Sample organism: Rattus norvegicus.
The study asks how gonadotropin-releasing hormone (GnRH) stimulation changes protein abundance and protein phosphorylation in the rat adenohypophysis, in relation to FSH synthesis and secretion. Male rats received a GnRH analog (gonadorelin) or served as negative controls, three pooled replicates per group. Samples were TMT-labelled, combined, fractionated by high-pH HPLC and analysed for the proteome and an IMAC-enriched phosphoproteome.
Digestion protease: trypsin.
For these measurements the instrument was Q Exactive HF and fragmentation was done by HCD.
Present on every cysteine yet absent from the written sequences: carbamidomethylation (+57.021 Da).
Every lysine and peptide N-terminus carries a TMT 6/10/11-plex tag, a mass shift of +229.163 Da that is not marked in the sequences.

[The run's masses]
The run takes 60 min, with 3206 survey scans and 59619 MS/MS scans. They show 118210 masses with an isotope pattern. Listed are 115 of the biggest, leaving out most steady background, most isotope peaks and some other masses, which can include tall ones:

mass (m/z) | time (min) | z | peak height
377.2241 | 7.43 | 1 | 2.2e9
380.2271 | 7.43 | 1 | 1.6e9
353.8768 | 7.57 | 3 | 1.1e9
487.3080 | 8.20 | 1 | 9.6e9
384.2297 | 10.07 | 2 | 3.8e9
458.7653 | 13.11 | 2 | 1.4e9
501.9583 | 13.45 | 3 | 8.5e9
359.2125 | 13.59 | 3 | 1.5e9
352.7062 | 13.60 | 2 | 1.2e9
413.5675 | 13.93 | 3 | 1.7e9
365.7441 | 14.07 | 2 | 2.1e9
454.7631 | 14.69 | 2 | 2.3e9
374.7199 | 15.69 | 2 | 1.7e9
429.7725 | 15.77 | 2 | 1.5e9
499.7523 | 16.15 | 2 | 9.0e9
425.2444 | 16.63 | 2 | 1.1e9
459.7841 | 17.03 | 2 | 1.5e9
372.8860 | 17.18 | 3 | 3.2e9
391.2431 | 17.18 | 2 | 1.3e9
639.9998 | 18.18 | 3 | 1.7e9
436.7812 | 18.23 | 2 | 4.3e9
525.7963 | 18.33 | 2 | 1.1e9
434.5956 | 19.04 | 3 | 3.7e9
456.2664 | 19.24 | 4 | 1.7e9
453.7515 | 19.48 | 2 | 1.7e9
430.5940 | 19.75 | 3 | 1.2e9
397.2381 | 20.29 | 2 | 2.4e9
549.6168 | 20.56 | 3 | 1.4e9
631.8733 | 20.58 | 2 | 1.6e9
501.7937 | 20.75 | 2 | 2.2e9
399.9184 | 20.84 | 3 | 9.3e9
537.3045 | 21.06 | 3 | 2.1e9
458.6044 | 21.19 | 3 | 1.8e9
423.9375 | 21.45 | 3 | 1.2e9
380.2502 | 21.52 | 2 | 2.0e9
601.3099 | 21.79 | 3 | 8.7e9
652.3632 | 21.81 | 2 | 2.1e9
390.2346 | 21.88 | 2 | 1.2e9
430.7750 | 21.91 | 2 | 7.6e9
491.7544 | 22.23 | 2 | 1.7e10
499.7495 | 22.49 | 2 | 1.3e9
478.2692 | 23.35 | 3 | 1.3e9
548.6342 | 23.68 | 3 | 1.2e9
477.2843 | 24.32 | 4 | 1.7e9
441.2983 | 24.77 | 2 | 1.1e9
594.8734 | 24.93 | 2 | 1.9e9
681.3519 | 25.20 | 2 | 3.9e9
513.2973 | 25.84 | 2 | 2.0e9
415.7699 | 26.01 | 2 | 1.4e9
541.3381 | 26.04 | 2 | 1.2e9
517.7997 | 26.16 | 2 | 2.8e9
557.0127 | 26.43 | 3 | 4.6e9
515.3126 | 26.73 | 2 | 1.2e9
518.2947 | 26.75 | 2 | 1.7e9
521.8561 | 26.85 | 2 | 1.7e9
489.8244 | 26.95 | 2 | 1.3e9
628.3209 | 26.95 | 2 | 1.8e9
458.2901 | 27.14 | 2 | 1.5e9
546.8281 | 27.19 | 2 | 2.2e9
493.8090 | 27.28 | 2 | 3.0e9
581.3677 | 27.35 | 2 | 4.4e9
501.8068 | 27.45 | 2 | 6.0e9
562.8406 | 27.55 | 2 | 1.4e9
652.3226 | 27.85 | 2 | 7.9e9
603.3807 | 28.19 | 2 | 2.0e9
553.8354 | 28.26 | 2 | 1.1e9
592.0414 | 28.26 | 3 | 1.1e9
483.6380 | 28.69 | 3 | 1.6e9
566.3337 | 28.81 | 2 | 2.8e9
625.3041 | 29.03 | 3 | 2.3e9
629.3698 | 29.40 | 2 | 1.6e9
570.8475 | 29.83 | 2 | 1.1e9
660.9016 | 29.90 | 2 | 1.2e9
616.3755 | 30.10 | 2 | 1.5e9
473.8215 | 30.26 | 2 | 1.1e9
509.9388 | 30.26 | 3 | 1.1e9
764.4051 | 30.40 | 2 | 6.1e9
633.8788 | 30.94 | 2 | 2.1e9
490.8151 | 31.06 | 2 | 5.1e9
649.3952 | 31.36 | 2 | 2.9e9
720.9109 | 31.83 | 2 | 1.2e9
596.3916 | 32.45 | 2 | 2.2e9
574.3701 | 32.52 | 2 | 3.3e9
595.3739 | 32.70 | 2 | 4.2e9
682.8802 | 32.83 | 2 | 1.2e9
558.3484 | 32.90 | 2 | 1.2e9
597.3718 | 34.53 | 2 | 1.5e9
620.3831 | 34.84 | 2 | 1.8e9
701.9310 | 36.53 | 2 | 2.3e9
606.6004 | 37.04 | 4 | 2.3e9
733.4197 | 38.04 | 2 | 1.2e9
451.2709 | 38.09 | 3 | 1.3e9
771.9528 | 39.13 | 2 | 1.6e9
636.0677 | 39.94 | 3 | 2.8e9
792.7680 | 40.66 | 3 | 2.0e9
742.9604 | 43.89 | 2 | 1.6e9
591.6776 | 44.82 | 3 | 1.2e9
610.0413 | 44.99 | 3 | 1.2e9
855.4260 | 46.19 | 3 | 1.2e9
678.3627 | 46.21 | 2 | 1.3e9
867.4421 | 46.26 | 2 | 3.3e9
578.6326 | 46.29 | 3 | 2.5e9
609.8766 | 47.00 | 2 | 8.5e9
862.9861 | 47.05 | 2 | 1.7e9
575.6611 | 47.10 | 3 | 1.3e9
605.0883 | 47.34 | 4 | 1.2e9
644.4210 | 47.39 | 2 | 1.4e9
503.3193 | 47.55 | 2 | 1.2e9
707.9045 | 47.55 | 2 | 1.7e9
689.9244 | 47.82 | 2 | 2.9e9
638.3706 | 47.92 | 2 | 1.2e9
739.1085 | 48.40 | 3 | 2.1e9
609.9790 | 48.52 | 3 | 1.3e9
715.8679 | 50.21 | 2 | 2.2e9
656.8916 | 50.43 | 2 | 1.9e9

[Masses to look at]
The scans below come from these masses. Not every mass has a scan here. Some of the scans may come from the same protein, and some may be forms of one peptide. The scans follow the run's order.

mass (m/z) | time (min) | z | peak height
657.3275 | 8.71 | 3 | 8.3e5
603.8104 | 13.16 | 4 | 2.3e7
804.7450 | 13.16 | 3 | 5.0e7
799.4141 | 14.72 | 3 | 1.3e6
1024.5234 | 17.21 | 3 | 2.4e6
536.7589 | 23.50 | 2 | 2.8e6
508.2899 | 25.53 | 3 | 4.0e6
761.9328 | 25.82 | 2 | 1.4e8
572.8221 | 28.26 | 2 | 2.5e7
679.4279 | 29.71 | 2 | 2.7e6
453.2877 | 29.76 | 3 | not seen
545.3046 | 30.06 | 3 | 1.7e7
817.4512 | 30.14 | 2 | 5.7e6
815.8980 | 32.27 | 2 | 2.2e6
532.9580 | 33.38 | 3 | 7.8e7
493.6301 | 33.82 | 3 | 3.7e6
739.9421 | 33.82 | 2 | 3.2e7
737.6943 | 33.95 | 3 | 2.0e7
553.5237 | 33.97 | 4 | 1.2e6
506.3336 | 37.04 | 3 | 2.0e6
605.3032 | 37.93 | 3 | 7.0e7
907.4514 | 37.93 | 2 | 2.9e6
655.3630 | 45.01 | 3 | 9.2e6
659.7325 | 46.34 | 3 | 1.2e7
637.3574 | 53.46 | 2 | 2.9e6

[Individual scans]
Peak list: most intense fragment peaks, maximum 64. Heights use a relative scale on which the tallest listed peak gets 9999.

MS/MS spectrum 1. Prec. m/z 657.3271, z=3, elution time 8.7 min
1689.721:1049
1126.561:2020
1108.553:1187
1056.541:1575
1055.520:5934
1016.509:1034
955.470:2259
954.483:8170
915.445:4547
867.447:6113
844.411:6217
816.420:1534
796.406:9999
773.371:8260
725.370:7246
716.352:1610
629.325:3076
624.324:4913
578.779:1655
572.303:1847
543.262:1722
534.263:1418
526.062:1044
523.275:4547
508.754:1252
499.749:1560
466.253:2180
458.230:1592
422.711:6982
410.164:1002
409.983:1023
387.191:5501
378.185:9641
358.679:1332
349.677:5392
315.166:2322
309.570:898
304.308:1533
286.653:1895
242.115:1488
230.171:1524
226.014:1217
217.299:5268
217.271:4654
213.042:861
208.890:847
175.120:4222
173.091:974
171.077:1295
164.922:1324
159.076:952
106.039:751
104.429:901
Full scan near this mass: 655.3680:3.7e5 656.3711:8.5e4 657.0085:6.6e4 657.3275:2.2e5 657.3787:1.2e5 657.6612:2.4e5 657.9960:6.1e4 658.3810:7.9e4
Peptide: GGGGGGGSGAATSAATTGGPHR
Estimated confidence: secure, 99%
Ion assignments:
y8+ 796.406
b9+ 773.371
y10+ 954.483
y7+ 725.370
b10+ 844.411
y9+ 867.447
y11+ 1055.520
y6+ 624.324
y5+ 523.275
b11+ 915.445
y1+ 175.120
b7+ 629.325
y4+ 466.253
y12+ 1126.561
b6+ 572.303
b8+ 716.352
a10+ 816.420
intact tag 230.171
y12-H2O+ 1108.553
b12+ 1016.509
internal-AT 173.091
internal-SA 159.076

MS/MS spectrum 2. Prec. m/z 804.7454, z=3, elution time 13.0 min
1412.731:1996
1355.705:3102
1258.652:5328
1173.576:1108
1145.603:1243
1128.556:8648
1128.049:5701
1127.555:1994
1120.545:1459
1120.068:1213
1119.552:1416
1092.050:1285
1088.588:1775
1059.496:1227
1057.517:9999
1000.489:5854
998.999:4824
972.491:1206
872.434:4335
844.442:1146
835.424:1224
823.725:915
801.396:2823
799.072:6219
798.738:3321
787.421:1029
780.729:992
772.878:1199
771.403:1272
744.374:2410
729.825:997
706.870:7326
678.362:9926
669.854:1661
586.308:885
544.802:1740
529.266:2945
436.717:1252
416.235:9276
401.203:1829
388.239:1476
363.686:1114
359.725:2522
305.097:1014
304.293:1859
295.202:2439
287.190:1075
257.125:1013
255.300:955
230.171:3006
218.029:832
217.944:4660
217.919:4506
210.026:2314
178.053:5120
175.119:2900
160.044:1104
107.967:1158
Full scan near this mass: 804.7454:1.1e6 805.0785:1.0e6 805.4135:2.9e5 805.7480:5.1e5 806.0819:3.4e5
Peptide: GEP(+15.99)GSAGAQGPP(+15.99)GPSGEEGKR
Estimated confidence: favoured, 70%
Next best: anything else [outside chance, 30%]
Ion assignments:
b10+ 1057.517
y11++ 678.362
b2+ 416.235
y12++ 706.870
precursor-NH3+++ 799.072
b9+ 1000.489
y10+ 1258.652
y19++ 998.999
b8+ 872.434
precursor-H2O+++ 798.738
y11+ 1355.705
intact tag 230.171
y1+ 175.119
b7+ 801.396
y4++ 359.725
y3++ 295.202
b6+ 744.374
y12+ 1412.731
y8+ 1088.588
y8++ 544.802
y11-NH3++ 669.854
a2+ 388.239
b20++ 1119.552
y9+ 1145.603
a9+ 972.491
a8+ 844.442
b1+ 287.190
internal-GAQ 257.125
b4+ 586.308

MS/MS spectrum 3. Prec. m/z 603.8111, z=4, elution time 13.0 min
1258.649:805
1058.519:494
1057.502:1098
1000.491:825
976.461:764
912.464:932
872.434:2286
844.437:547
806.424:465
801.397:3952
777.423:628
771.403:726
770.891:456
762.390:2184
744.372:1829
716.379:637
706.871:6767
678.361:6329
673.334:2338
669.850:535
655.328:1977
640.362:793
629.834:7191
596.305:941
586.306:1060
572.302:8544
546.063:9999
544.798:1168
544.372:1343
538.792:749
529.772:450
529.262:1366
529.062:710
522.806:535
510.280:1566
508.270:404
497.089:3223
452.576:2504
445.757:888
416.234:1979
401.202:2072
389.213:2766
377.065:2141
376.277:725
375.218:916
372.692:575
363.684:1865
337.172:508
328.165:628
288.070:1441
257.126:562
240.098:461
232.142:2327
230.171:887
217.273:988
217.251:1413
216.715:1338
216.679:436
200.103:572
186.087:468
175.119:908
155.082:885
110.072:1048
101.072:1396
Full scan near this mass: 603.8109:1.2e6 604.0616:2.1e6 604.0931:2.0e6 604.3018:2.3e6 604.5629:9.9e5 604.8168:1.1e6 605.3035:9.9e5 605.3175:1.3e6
Peptide: GEP(+15.99)GSAGAQGPP(+15.99)GPSGEEGKR
Estimated confidence: favoured, 70%
Next best: anything else [outside chance, 30%]
Ion assignments:
y10++ 629.834
y12++ 706.871
y11++ 678.361
b7+ 801.397
y11+++ 452.576
b5+ 673.334
b8+ 872.434
y13-NH3++ 762.390
b2+ 416.234
b5-H2O+ 655.328
b6+ 744.372
imm. Q 101.072
y8++ 544.798
b10+ 1057.502
b4+ 586.306
y1+ 175.119
intact tag 230.171
internal-GP 155.082
b9+ 1000.491
y10+ 1258.649
a6+ 716.379
internal-AGAQ 328.165
internal-AQ 200.103
internal-GAQ 257.126
a8+ 844.437
y11-NH3++ 669.850
internal-QG 186.087
y14++ 806.424
y13++ 770.891

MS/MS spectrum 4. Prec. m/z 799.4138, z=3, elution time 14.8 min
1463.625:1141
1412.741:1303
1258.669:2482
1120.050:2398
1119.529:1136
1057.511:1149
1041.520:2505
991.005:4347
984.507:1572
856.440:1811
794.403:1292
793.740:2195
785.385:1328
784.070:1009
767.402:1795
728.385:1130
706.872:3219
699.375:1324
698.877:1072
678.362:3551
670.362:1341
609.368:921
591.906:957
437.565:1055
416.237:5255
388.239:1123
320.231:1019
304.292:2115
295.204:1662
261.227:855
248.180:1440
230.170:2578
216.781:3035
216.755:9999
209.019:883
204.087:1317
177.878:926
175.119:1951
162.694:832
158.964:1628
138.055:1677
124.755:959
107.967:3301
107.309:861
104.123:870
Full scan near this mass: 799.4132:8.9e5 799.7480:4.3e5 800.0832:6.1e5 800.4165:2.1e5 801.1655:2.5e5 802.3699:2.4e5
Peptide: GEPGSAGAQGPP(+15.99)GPSGEEGKR
Estimated confidence: outside chance, 35%
Next best: anything else [favoured, 65%]
Ion assignments:
b2+ 416.237
y19++ 991.005
y11++ 678.362
y12++ 706.872
intact tag 230.170
b10+ 1041.520
y10+ 1258.669
precursor-NH3+++ 793.740
y1+ 175.119
b8+ 856.440
y3++ 295.204
b9+ 984.507
y12+ 1412.741
b6+ 728.385
a2+ 388.239

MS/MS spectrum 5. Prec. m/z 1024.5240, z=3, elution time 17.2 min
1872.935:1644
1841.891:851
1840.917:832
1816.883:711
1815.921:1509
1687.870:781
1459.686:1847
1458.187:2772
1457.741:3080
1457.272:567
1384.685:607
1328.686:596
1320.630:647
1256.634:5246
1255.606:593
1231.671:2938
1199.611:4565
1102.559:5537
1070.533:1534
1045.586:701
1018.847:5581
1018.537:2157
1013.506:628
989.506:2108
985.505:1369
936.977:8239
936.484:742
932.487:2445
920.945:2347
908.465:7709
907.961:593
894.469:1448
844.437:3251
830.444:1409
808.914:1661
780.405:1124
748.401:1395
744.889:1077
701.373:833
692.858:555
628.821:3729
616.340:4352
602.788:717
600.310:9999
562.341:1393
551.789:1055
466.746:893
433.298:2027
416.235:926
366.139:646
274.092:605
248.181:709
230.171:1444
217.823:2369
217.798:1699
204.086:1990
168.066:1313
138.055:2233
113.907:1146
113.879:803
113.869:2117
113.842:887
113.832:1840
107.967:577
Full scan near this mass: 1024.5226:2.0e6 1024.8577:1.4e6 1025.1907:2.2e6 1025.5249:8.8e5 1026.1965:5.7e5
Peptide: GETGNKGEP(+15.99)GSAGAQGPP(+15.99)GPSGEEGK
Estimated confidence: favoured, 75%
Next best: anything else [outside chance, 25%]
Ion assignments:
y10++ 600.310
b16++ 936.977
b15++ 908.465
precursor-NH3+++ 1018.847
y9+ 1102.559
y11+ 1256.634
y10+ 1199.611
b8++ 616.340
y11++ 628.821
b14++ 844.437
b8+ 1231.671
y7+ 932.487
y18++ 920.945
y8+ 989.506
y2+ 433.298
b13++ 808.914
b16+ 1872.935
b19++ 1070.533
b15+ 1815.921
intact tag 230.171
y5+ 748.401
y3+ 562.341
b17++ 985.505
b12++ 780.405
b11++ 744.889
y9++ 551.789
b2+ 416.235
y7++ 466.746
b10++ 701.373
b14+ 1687.870
y12+ 1384.685
b23++ 1255.606
y12++ 692.858

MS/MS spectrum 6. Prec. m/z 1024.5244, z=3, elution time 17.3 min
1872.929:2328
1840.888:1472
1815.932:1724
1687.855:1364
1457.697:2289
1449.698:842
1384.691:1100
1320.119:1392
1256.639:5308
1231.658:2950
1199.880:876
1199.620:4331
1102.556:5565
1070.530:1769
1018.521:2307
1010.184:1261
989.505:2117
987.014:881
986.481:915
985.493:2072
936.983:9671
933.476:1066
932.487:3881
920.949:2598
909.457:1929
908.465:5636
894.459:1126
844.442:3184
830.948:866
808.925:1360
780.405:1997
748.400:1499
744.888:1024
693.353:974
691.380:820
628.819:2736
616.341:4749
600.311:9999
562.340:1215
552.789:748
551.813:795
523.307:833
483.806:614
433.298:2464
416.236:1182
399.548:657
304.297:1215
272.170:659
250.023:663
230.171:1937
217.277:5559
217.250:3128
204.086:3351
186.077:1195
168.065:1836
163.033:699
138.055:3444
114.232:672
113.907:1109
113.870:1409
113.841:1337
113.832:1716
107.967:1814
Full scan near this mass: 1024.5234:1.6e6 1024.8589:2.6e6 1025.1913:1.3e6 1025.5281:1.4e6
Peptide: GETGNKGEP(+15.99)GSAGAQGPP(+15.99)GPSGEEGK
Estimated confidence: favoured, 70%
Next best: anything else [outside chance, 30%]
Ion assignments:
y10++ 600.311
b16++ 936.983
b15++ 908.465
y9+ 1102.556
y11+ 1256.639
b8++ 616.341
y10+ 1199.620
y7+ 932.487
b14++ 844.442
b8+ 1231.658
y11++ 628.819
y18++ 920.949
y2+ 433.298
b16+ 1872.929
precursor-H2O+++ 1018.521
y8+ 989.505
b17++ 985.493
b12++ 780.405
intact tag 230.171
b19++ 1070.530
b15+ 1815.932
y5+ 748.400
y18+ 1840.888
b24++ 1320.119
b14+ 1687.855
b13++ 808.925
y3+ 562.340
b2+ 416.236
y12+ 1384.691
b11++ 744.888
b6++ 523.307
y4+ 691.380
b7++ 551.813

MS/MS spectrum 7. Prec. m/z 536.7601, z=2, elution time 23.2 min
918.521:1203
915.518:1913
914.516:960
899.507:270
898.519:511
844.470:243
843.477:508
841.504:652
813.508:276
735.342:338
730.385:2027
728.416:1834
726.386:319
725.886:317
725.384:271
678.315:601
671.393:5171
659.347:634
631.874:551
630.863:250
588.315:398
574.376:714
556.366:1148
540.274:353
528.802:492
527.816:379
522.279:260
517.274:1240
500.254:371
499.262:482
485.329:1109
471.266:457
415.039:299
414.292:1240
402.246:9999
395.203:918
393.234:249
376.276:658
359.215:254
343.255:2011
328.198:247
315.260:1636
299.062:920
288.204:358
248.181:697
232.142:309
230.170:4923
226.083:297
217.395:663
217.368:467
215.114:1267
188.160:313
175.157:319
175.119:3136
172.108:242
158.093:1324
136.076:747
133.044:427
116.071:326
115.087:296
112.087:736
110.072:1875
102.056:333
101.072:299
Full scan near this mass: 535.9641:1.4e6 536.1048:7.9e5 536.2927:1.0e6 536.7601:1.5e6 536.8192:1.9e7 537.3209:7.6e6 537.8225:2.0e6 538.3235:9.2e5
Peptide: MAMDGYR
Estimated confidence: probable, 85%
Next best: anything else [outside chance, 15%]
Ion assignments:
intact tag 230.170
y1+ 175.119
y1-NH3+ 158.093
y3+ 395.203
imm. Y 136.076
imm. R-NH3 112.087
b4+ 678.315
b5+ 735.342

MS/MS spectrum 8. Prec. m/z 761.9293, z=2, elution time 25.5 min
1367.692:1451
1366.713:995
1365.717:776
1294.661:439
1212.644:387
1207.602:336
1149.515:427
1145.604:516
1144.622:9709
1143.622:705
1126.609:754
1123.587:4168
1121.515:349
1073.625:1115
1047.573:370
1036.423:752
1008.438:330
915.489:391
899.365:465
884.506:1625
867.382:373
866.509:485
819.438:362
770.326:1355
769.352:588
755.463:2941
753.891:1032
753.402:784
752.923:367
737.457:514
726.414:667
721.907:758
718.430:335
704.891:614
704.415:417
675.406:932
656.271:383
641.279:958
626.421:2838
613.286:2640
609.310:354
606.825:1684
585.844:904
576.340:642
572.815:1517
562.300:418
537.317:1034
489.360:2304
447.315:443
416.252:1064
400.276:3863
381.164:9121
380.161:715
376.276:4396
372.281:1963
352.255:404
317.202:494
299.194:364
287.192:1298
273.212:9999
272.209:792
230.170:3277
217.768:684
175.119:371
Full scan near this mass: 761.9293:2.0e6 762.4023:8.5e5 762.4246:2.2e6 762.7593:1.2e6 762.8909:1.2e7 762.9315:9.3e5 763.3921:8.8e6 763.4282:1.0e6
Peptide: not identified

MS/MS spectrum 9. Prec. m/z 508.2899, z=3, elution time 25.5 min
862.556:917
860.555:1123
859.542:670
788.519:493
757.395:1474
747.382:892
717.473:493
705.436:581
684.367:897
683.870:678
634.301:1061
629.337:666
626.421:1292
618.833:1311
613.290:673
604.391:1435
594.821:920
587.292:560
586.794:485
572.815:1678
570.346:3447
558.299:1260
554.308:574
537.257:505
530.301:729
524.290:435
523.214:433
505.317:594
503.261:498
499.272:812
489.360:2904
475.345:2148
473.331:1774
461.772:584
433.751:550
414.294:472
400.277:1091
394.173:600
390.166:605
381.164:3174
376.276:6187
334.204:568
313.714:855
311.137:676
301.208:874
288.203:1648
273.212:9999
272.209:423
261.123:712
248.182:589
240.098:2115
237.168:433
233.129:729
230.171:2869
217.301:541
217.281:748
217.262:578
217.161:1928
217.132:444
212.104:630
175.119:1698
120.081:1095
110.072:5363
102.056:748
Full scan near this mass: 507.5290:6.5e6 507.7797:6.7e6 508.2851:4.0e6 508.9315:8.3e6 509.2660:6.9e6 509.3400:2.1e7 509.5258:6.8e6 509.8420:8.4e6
Peptide: GIP(+15.99)GPVGAAGATGPR
Estimated confidence: uncertain, 40%
Next best: anything else [uncertain, 60%]
Ion assignments:
b4+ 570.346
intact tag 230.171
y1+ 175.119
y9+ 757.395
y14++ 618.833
y6+ 558.299
b2+ 400.277
y7+ 629.337

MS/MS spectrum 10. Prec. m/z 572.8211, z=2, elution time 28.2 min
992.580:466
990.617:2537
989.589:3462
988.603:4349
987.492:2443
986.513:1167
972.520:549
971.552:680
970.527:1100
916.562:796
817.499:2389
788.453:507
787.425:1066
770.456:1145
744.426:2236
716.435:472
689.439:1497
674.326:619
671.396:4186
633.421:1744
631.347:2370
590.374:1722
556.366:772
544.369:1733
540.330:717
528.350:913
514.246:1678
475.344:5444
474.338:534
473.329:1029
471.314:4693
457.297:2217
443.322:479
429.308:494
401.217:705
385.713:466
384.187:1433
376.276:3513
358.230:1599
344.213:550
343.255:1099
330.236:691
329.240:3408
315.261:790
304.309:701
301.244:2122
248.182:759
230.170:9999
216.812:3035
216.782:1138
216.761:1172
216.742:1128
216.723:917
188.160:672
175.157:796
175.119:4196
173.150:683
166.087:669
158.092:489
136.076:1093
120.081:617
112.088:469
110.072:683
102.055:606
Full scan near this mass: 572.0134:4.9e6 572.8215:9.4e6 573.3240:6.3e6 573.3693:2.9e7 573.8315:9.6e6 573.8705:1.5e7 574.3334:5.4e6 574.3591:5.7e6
Peptide: QICLPER
Estimated confidence: probable, 95%
Ion assignments:
intact tag 230.170
b2+ 471.314
y1+ 175.119
b3+ 631.347
b4+ 744.426
b1+ 358.230
y3-NH3+ 384.187
b6+ 970.527
y6+ 787.425
y3+ 401.217
a1+ 330.236
y5+ 674.326
imm. E 102.055
y1-NH3+ 158.092
a2+ 443.322
a4+ 716.435
imm. R-NH3 112.088

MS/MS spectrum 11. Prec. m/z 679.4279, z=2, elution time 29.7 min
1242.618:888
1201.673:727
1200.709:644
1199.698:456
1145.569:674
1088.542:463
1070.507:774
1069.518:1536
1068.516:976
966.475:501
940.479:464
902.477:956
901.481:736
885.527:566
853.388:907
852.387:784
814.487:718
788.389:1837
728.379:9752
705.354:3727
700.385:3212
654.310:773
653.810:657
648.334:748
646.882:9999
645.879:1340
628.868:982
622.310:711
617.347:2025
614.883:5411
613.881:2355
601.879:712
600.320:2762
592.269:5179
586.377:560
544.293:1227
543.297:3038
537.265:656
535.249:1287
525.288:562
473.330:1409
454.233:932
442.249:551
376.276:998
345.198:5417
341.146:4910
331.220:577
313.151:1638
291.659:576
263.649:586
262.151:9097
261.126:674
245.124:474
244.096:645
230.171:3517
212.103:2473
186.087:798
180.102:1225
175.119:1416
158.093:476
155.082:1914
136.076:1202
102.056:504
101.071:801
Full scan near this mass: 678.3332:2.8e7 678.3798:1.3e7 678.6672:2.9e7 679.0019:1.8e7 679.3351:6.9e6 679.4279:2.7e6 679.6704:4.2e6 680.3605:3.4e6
Peptide: TVGVVEAPK
Estimated confidence: probable, 90%
Ion assignments:
intact tag 230.171
y2+ 473.330
y1+ 376.276
b6+ 814.487
b1+ 331.220
b7+ 885.527
b4+ 586.377
imm. E 102.056

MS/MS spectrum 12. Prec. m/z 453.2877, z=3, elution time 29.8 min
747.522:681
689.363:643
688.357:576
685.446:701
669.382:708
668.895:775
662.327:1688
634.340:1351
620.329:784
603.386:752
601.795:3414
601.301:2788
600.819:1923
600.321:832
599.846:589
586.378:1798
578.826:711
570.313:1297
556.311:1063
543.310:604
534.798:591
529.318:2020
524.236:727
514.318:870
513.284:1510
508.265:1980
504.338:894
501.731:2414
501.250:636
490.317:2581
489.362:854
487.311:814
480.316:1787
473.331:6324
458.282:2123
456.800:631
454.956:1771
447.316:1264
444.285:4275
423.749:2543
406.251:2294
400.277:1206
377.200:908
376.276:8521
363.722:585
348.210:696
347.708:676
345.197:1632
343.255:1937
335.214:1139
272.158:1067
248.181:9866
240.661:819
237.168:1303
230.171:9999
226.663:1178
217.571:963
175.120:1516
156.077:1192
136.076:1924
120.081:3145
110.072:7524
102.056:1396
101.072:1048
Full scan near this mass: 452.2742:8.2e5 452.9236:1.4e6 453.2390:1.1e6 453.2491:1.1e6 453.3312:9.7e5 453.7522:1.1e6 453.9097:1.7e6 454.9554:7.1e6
Same neutral mass as scan 11, at another charge and at about the same time. The peaks in common include that scan's b4+, y1+ and y2+.
Peptide: TVGVVEAPK
Estimated confidence: secure, 98%
Ion assignments:
intact tag 230.171
y1+ 376.276
y2+ 473.331
b4+ 586.378
imm. E 102.056
y2++ 237.168
y8++ 514.318
b3+ 487.311
b5+ 685.446

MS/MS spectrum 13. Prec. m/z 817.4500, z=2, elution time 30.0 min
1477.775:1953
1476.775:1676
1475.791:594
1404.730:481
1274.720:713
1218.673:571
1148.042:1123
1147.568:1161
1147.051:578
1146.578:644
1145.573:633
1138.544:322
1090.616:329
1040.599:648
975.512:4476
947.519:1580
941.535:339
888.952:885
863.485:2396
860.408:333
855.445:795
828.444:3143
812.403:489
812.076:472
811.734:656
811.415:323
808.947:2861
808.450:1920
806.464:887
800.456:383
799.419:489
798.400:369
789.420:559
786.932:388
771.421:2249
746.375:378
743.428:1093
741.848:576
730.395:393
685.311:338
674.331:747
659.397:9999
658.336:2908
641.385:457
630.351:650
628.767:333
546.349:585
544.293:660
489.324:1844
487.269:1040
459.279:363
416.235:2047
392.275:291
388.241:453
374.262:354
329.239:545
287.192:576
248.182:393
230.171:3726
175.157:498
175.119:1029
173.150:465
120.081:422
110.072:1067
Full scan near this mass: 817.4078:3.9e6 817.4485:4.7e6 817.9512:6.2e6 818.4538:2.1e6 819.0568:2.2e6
Peptide: GEAGNIGFP(+15.99)GP(+15.99)K
Estimated confidence: probable, 90%
Ion assignments:
y4+ 659.397
b8+ 975.512
intact tag 230.171
b7+ 828.444
b5+ 658.336
precursor-NH3++ 808.947
y6+ 863.485
b6+ 771.421
b2+ 416.235
precursor-H2O++ 808.450
y2+ 489.324
a8+ 947.519
a6+ 743.428
b3+ 487.269
y5+ 806.464
b4+ 544.293
b10+ 13C 1146.578
b10+ 1145.573
y3+ 546.349
b1+ 287.192
y10+ 1218.673
y4-H2O+ 641.385
a2+ 388.241
imm. F 120.081
a3+ 459.279
y8+ 1090.616
b7-NH3+ 811.415

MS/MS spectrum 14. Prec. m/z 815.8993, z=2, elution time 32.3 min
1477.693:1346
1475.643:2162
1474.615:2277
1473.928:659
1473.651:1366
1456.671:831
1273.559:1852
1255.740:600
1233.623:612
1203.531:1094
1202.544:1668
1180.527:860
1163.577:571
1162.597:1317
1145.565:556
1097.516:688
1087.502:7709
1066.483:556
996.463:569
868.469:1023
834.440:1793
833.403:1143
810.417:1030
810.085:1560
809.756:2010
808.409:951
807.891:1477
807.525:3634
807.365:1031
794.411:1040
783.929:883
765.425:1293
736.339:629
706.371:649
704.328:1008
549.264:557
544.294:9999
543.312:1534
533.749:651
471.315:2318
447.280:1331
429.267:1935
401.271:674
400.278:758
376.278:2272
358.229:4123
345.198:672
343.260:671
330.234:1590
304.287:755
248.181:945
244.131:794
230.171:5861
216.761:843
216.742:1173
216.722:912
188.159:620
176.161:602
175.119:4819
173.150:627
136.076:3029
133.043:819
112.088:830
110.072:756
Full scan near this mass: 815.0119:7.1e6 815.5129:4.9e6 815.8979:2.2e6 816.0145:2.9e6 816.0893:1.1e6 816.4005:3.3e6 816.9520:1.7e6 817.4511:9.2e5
Peptide: QAN(+0.98)CFNTNYLR
Estimated confidence: secure, 99%
Ion assignments:
b3+ 544.294
y8+ 1087.502
intact tag 230.171
y1+ 175.119
b1+ 358.229
imm. Y 136.076
b2+ 429.267
y10+ 1273.559
a1+ 330.234
b4+ 704.328
b8+ 1180.527
b10+ 1456.671
imm. R-NH3 112.088
imm. C(cam) 133.043
a2+ 401.271
b7+ 1066.483

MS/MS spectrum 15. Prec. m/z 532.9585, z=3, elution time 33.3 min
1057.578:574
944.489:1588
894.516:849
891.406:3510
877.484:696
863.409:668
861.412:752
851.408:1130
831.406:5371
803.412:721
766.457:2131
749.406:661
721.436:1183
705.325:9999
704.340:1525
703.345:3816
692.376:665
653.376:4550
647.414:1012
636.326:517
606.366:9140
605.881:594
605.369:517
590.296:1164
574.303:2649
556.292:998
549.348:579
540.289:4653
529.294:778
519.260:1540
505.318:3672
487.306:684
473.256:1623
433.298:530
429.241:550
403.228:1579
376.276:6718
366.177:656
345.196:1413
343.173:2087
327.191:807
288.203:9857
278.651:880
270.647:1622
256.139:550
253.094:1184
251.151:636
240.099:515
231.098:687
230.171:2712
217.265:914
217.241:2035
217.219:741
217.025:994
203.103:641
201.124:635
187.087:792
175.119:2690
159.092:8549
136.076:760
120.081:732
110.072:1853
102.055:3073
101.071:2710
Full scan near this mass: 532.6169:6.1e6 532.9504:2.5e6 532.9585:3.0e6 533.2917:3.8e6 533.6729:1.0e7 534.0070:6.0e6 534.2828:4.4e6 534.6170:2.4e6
Peptide: DQTEQILHDIR
Estimated confidence: secure, 99%
Ion assignments:
y2+ 288.203
b5+ 831.406
y4+ 540.289
y5+ 653.376
b4+ 703.345
imm. E 102.055
intact tag 230.171
imm. Q 101.071
y1+ 175.119
b3+ 574.303
y6+ 766.457
imm. H 110.072
b2+ 473.256
y4++ 270.647
b6+ 944.489
y3+ 403.228
b1+ 345.196
b3-H2O+ 556.292
y7+ 894.516
y5++ 327.191
a5+ 803.412
y7-NH3+ 877.484
internal-LHD 366.177
b7+ 1057.578

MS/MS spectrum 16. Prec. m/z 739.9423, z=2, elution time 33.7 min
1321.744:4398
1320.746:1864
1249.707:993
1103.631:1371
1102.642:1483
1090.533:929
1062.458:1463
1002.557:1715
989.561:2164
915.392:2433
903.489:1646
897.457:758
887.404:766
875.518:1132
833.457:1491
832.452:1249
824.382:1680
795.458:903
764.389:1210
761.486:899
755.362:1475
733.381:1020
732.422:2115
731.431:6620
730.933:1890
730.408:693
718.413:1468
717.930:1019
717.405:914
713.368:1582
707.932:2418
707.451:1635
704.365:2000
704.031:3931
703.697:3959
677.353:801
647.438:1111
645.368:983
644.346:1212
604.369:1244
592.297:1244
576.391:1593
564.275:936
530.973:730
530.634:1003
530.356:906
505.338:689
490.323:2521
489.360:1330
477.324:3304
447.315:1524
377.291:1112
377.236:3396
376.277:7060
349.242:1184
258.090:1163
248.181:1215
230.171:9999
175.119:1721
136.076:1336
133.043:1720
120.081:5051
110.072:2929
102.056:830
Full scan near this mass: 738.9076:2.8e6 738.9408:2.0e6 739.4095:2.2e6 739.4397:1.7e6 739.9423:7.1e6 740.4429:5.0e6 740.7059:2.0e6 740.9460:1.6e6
Peptide: FINNNAVTK
Estimated confidence: secure, 99%
Ion assignments:
intact tag 230.171
y1+ 376.277
precursor-NH3++ 731.431
imm. F 120.081
b1+ 377.236
y2+ 477.324
b2+ 490.323
y7+ 989.561
precursor-H2O++ 730.933
b7+ 1002.557
b6+ 903.489
y3+ 576.391
y8+ 1102.642
b4+ 718.413
b5+ 832.452
b3+ 604.369
a1+ 349.242
y6+ 875.518
y4+ 647.438
Probable second peptide in the scan: CTTYCFPCTSDM(+15.99)AK [z=3] - y2+ 447.315, b3+ 592.297, b4+ 755.362, y6+ 897.457, b5+ 915.392, b6+ 1062.458

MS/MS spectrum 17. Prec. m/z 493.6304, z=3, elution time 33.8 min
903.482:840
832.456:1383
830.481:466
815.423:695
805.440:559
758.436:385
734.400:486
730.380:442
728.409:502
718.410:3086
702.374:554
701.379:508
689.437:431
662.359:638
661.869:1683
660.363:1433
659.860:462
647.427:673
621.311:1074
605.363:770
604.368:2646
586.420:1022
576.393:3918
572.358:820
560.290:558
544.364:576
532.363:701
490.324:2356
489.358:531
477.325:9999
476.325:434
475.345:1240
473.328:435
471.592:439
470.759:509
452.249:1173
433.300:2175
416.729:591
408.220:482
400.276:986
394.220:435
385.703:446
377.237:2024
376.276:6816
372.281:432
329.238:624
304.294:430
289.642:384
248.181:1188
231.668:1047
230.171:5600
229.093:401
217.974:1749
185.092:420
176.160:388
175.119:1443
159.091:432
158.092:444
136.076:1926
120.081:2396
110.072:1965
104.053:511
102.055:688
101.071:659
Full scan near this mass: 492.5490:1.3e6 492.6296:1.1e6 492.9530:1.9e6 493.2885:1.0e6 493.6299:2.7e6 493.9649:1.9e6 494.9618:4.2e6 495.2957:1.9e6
The same neutral mass as scan 16, in a different charge state and at about the same time. Shared peaks include scan 16's b3+, b4+, b5+, b6+, y1+, y2+, y3+ and y4+.
Peptide: FINNNAVTK
Estimated confidence: secure, 99%
Ion assignments:
y2+ 477.325
y1+ 376.276
intact tag 230.171
y3+ 576.393
b4+ 718.410
b3+ 604.368
imm. F 120.081
b2+ 490.324
b1+ 377.237
b5+ 832.456
b6+ 903.482
b5-NH3+ 815.423
y4+ 647.427
b4-NH3+ 701.379
internal-NN 229.093

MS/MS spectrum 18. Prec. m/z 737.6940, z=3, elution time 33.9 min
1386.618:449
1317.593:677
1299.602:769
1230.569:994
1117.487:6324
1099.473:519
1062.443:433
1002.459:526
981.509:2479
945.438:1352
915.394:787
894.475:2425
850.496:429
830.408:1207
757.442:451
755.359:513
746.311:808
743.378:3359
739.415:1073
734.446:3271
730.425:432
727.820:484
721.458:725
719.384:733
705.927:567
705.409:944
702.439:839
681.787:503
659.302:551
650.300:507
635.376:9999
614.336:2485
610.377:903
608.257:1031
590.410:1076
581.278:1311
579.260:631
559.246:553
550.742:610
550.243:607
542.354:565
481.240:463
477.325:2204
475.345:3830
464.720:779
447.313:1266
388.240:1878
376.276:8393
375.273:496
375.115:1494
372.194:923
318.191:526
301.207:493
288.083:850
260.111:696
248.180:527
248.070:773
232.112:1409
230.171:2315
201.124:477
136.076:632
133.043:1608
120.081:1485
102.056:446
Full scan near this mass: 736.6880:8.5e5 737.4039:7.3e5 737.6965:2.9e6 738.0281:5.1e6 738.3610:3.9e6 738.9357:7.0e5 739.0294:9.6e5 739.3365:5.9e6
Peptide: ASPEESDGDLSCVCVK
Estimated confidence: secure, 99%
Ion assignments:
y3+ 635.376
y1+ 376.276
b9+ 1117.487
y2+ 475.345
b5+ 743.378
y4+ 734.446
b4+ 614.336
y6+ 981.509
y5+ 894.475
intact tag 230.171
b2+ 388.240
imm. C(cam) 133.043
internal-SDGD 375.115
b7+ 945.438
b6+ 830.408
b10+ 1230.569
internal-DGD 288.083
internal-SC 248.070
b11-H2O+ 1299.602
b11+ 1317.593
b8+ 1002.459
y3++ 318.191
b9-H2O+ 1099.473
b1+ 301.207
internal-LS 201.124
imm. E 102.056

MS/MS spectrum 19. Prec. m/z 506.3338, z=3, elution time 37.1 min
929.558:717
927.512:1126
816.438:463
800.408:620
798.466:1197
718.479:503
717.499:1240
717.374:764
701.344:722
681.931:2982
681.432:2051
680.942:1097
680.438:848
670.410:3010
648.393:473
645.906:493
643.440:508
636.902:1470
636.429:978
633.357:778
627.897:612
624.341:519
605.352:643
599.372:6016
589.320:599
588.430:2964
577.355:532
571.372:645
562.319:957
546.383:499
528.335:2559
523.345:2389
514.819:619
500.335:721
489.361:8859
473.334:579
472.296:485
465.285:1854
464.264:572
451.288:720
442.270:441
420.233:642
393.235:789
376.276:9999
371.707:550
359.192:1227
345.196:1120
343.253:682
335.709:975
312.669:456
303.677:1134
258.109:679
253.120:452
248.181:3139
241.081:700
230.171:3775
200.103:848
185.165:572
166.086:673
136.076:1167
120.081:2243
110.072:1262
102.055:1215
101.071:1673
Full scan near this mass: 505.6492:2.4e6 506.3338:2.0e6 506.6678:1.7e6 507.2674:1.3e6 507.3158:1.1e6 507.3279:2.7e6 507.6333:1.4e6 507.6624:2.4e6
Peptide: RITSLEVIK
Estimated confidence: probable, 90%
Ion assignments:
y1+ 376.276
y2+ 489.361
intact tag 230.171
b4-NH3+ 670.410
y3+ 588.430
b6++ 465.285
imm. E 102.055
b4-NH3++ 335.709
precursor-H2O+++ 500.335
b6+ 929.558
b7++ 514.819

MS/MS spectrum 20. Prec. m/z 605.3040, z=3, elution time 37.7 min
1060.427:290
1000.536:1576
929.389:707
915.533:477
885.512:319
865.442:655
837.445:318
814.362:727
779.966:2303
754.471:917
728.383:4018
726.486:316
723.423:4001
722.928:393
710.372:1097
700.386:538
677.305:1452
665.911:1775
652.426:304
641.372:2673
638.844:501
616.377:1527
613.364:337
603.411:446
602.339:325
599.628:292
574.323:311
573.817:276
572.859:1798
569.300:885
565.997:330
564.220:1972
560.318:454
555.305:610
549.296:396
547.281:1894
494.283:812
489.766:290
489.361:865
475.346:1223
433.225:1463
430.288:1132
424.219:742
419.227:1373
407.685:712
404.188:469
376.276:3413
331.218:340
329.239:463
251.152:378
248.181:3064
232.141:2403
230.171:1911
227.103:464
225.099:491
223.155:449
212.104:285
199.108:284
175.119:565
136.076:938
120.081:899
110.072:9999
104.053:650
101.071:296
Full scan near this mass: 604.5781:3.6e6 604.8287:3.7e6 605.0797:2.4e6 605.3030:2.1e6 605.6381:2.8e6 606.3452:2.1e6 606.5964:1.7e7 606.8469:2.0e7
Peptide: VTPNLMDHLCGN(+0.98)GR
Estimated confidence: probable, 95%
Ion assignments:
imm. H 110.072
y2+ 232.141
y5+ 564.220
intact tag 230.171
b7+ 1000.536
y6+ 677.305
b2+ 430.288
b5+ 754.471
b8++ 569.300
y7+ 814.362
y7++ 407.685
y8+ 929.389
imm. M 104.053
y1+ 175.119
y4+ 404.188
b1+ 329.239
b6+ 885.512
precursor-NH3+++ 599.628
y9+ 1060.427

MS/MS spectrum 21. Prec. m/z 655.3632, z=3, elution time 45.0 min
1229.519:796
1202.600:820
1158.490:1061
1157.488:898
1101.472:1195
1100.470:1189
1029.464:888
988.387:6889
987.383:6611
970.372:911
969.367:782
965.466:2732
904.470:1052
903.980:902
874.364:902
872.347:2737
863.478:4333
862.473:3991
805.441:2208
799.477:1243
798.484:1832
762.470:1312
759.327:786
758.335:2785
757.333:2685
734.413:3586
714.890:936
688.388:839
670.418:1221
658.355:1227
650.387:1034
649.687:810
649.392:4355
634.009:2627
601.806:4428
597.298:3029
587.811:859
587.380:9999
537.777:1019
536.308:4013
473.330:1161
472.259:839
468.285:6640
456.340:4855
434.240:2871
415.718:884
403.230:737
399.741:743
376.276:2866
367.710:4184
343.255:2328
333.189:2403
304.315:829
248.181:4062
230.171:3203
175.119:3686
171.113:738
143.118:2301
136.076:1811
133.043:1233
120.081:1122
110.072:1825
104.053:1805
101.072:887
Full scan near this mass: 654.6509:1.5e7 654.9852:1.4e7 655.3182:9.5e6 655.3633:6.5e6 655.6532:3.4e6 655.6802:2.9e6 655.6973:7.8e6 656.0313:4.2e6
Peptide: ERGEELMQILCK
Estimated confidence: secure, 99%
Ion assignments:
b8++ 601.806
y3+ 649.392
y2+ 536.308
intact tag 230.171
y1+ 376.276
imm. M 104.053
y4+ 762.470
imm. C(cam) 133.043
b9++ 658.355
b7++ 537.777
b10++ 714.890
imm. Q 101.072
b5++ 415.718
b6++ 472.259
b8+ 1202.600
precursor-NH3+++ 649.687

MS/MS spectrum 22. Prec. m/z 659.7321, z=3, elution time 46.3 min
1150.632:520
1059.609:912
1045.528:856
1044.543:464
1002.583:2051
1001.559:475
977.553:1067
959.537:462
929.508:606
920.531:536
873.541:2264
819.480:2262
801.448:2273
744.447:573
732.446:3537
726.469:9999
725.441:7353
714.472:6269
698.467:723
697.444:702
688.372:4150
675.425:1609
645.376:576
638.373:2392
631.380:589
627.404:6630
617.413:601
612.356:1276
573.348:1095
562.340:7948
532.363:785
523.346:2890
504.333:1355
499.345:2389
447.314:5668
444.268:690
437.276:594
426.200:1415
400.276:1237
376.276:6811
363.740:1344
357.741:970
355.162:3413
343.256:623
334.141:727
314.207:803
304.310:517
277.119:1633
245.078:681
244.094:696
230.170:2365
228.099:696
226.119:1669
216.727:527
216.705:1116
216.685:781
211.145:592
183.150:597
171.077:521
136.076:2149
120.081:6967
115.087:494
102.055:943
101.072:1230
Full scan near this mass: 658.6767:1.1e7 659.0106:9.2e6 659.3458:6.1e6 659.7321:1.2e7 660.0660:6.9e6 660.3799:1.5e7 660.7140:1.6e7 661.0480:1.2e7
Peptide: VDPALPQEAIPLQK
Estimated confidence: secure, 99%
Ion assignments:
b5+ 725.441
y1+ 376.276
y4+ 714.472
internal-PQE 355.162
intact tag 230.170
internal-PQEA 426.200
y2+ 504.333
b4+ 612.356
imm. Q 101.072
y4++ 357.741
imm. E 102.055
y4-NH3+ 697.444
b2+ 444.268
y3+ 617.413
b9+ 1150.632

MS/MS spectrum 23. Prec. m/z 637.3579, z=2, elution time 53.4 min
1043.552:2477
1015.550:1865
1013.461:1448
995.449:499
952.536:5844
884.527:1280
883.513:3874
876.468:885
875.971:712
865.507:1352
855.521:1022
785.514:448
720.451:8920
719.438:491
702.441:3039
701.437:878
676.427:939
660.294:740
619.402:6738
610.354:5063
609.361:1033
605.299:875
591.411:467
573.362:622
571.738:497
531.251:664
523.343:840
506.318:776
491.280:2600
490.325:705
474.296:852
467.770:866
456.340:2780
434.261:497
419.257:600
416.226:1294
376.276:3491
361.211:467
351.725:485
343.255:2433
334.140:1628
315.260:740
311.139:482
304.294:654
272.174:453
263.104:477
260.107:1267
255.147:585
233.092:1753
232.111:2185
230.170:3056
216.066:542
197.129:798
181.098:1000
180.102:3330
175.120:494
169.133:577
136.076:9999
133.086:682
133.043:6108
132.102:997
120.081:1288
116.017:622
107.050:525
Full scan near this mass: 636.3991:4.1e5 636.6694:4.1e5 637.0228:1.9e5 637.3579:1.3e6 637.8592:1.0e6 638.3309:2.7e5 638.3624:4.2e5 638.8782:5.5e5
Peptide: LLYTYCVI
Estimated confidence: secure, 99%
Ion assignments:
imm. Y 136.076
b4+ 720.451
b3+ 619.402
imm. C(cam) 133.043
b5+ 883.513
intact tag 230.170
b4-H2O+ 702.441
b2+ 456.340
b6+ 1043.552
b1+ 343.255
a6+ 1015.550
b5-H2O+ 865.507
a5+ 855.521
y1+ 132.102
a1+ 315.260
a3+ 591.411

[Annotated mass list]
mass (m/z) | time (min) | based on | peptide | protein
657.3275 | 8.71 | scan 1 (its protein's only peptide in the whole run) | GGGGGGGSGAATSAATTGGPHR | Ifrd1 (rests on one peptide)
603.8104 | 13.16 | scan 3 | GEP(+15.99)GSAGAQGPP(+15.99)GPSGEEGKR (uncertain) | Col1a2, if the peptide is right
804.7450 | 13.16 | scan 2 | GEP(+15.99)GSAGAQGPP(+15.99)GPSGEEGKR (uncertain) | Col1a2, if the peptide is right
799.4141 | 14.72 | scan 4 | GEPGSAGAQGPP(+15.99)GPSGEEGKR (only a guess) | Col1a2, if the peptide is right
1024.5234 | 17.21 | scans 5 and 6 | GETGNKGEP(+15.99)GSAGAQGPP(+15.99)GPSGEEGK (uncertain) | Col1a2, if the peptide is right
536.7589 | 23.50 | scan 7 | MAMDGYR | Gtf3c3
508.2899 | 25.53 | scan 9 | GIP(+15.99)GPVGAAGATGPR (only a guess) | Col1a2, if the peptide is right
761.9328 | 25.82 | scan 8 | unassigned | -
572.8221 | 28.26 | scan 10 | QICLPER | Ecm1
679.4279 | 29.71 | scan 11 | TVGVVEAPK | Setx
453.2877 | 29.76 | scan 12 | TVGVVEAPK | Setx
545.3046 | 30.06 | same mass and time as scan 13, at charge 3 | GEAGNIGFP(+15.99)GP(+15.99)K | Col1a2
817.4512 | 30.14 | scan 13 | GEAGNIGFP(+15.99)GP(+15.99)K | Col1a2
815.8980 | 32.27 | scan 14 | QAN(+0.98)CFNTNYLR | Ecm1
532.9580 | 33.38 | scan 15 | DQTEQILHDIR | Gart
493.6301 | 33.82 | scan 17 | FINNNAVTK | Cul1
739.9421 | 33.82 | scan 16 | FINNNAVTK | Cul1
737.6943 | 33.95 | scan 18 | ASPEESDGDLSCVCVK | Pf4
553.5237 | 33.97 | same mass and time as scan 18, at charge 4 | ASPEESDGDLSCVCVK | Pf4
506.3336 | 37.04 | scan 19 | RITSLEVIK | Pf4
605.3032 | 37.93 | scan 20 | VTPNLMDHLCGN(+0.98)GR | Ecm1
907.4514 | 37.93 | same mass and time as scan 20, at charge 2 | VTPNLMDHLCGN(+0.98)GR | Ecm1
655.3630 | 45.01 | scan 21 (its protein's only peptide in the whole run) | ERGEELMQILCK | Cd34 (rests on one peptide)
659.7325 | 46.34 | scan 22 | VDPALPQEAIPLQK | Ecm1
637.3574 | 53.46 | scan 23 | LLYTYCVI | Gtf3c3

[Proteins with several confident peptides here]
- Scans 7 and 23: 2 peptides of General transcription factor IIIC subunit 3 (Gtf3c3, D4A7Q9). These scans cover residues 266-272 and 876-883 of its 883 residues.
- Scans 10, 14, 20 and 22: 4 peptides of Extracellular matrix protein 1 (Ecm1, Q62894). These scans cover residues 107-120, 201-207, 439-452 and 517-527 of its 562 residues.
- Scans 18 and 19: 2 peptides of Platelet factor 4 (Pf4, P06765). These scans cover residues 33-48 and 58-66 of its 105 residues.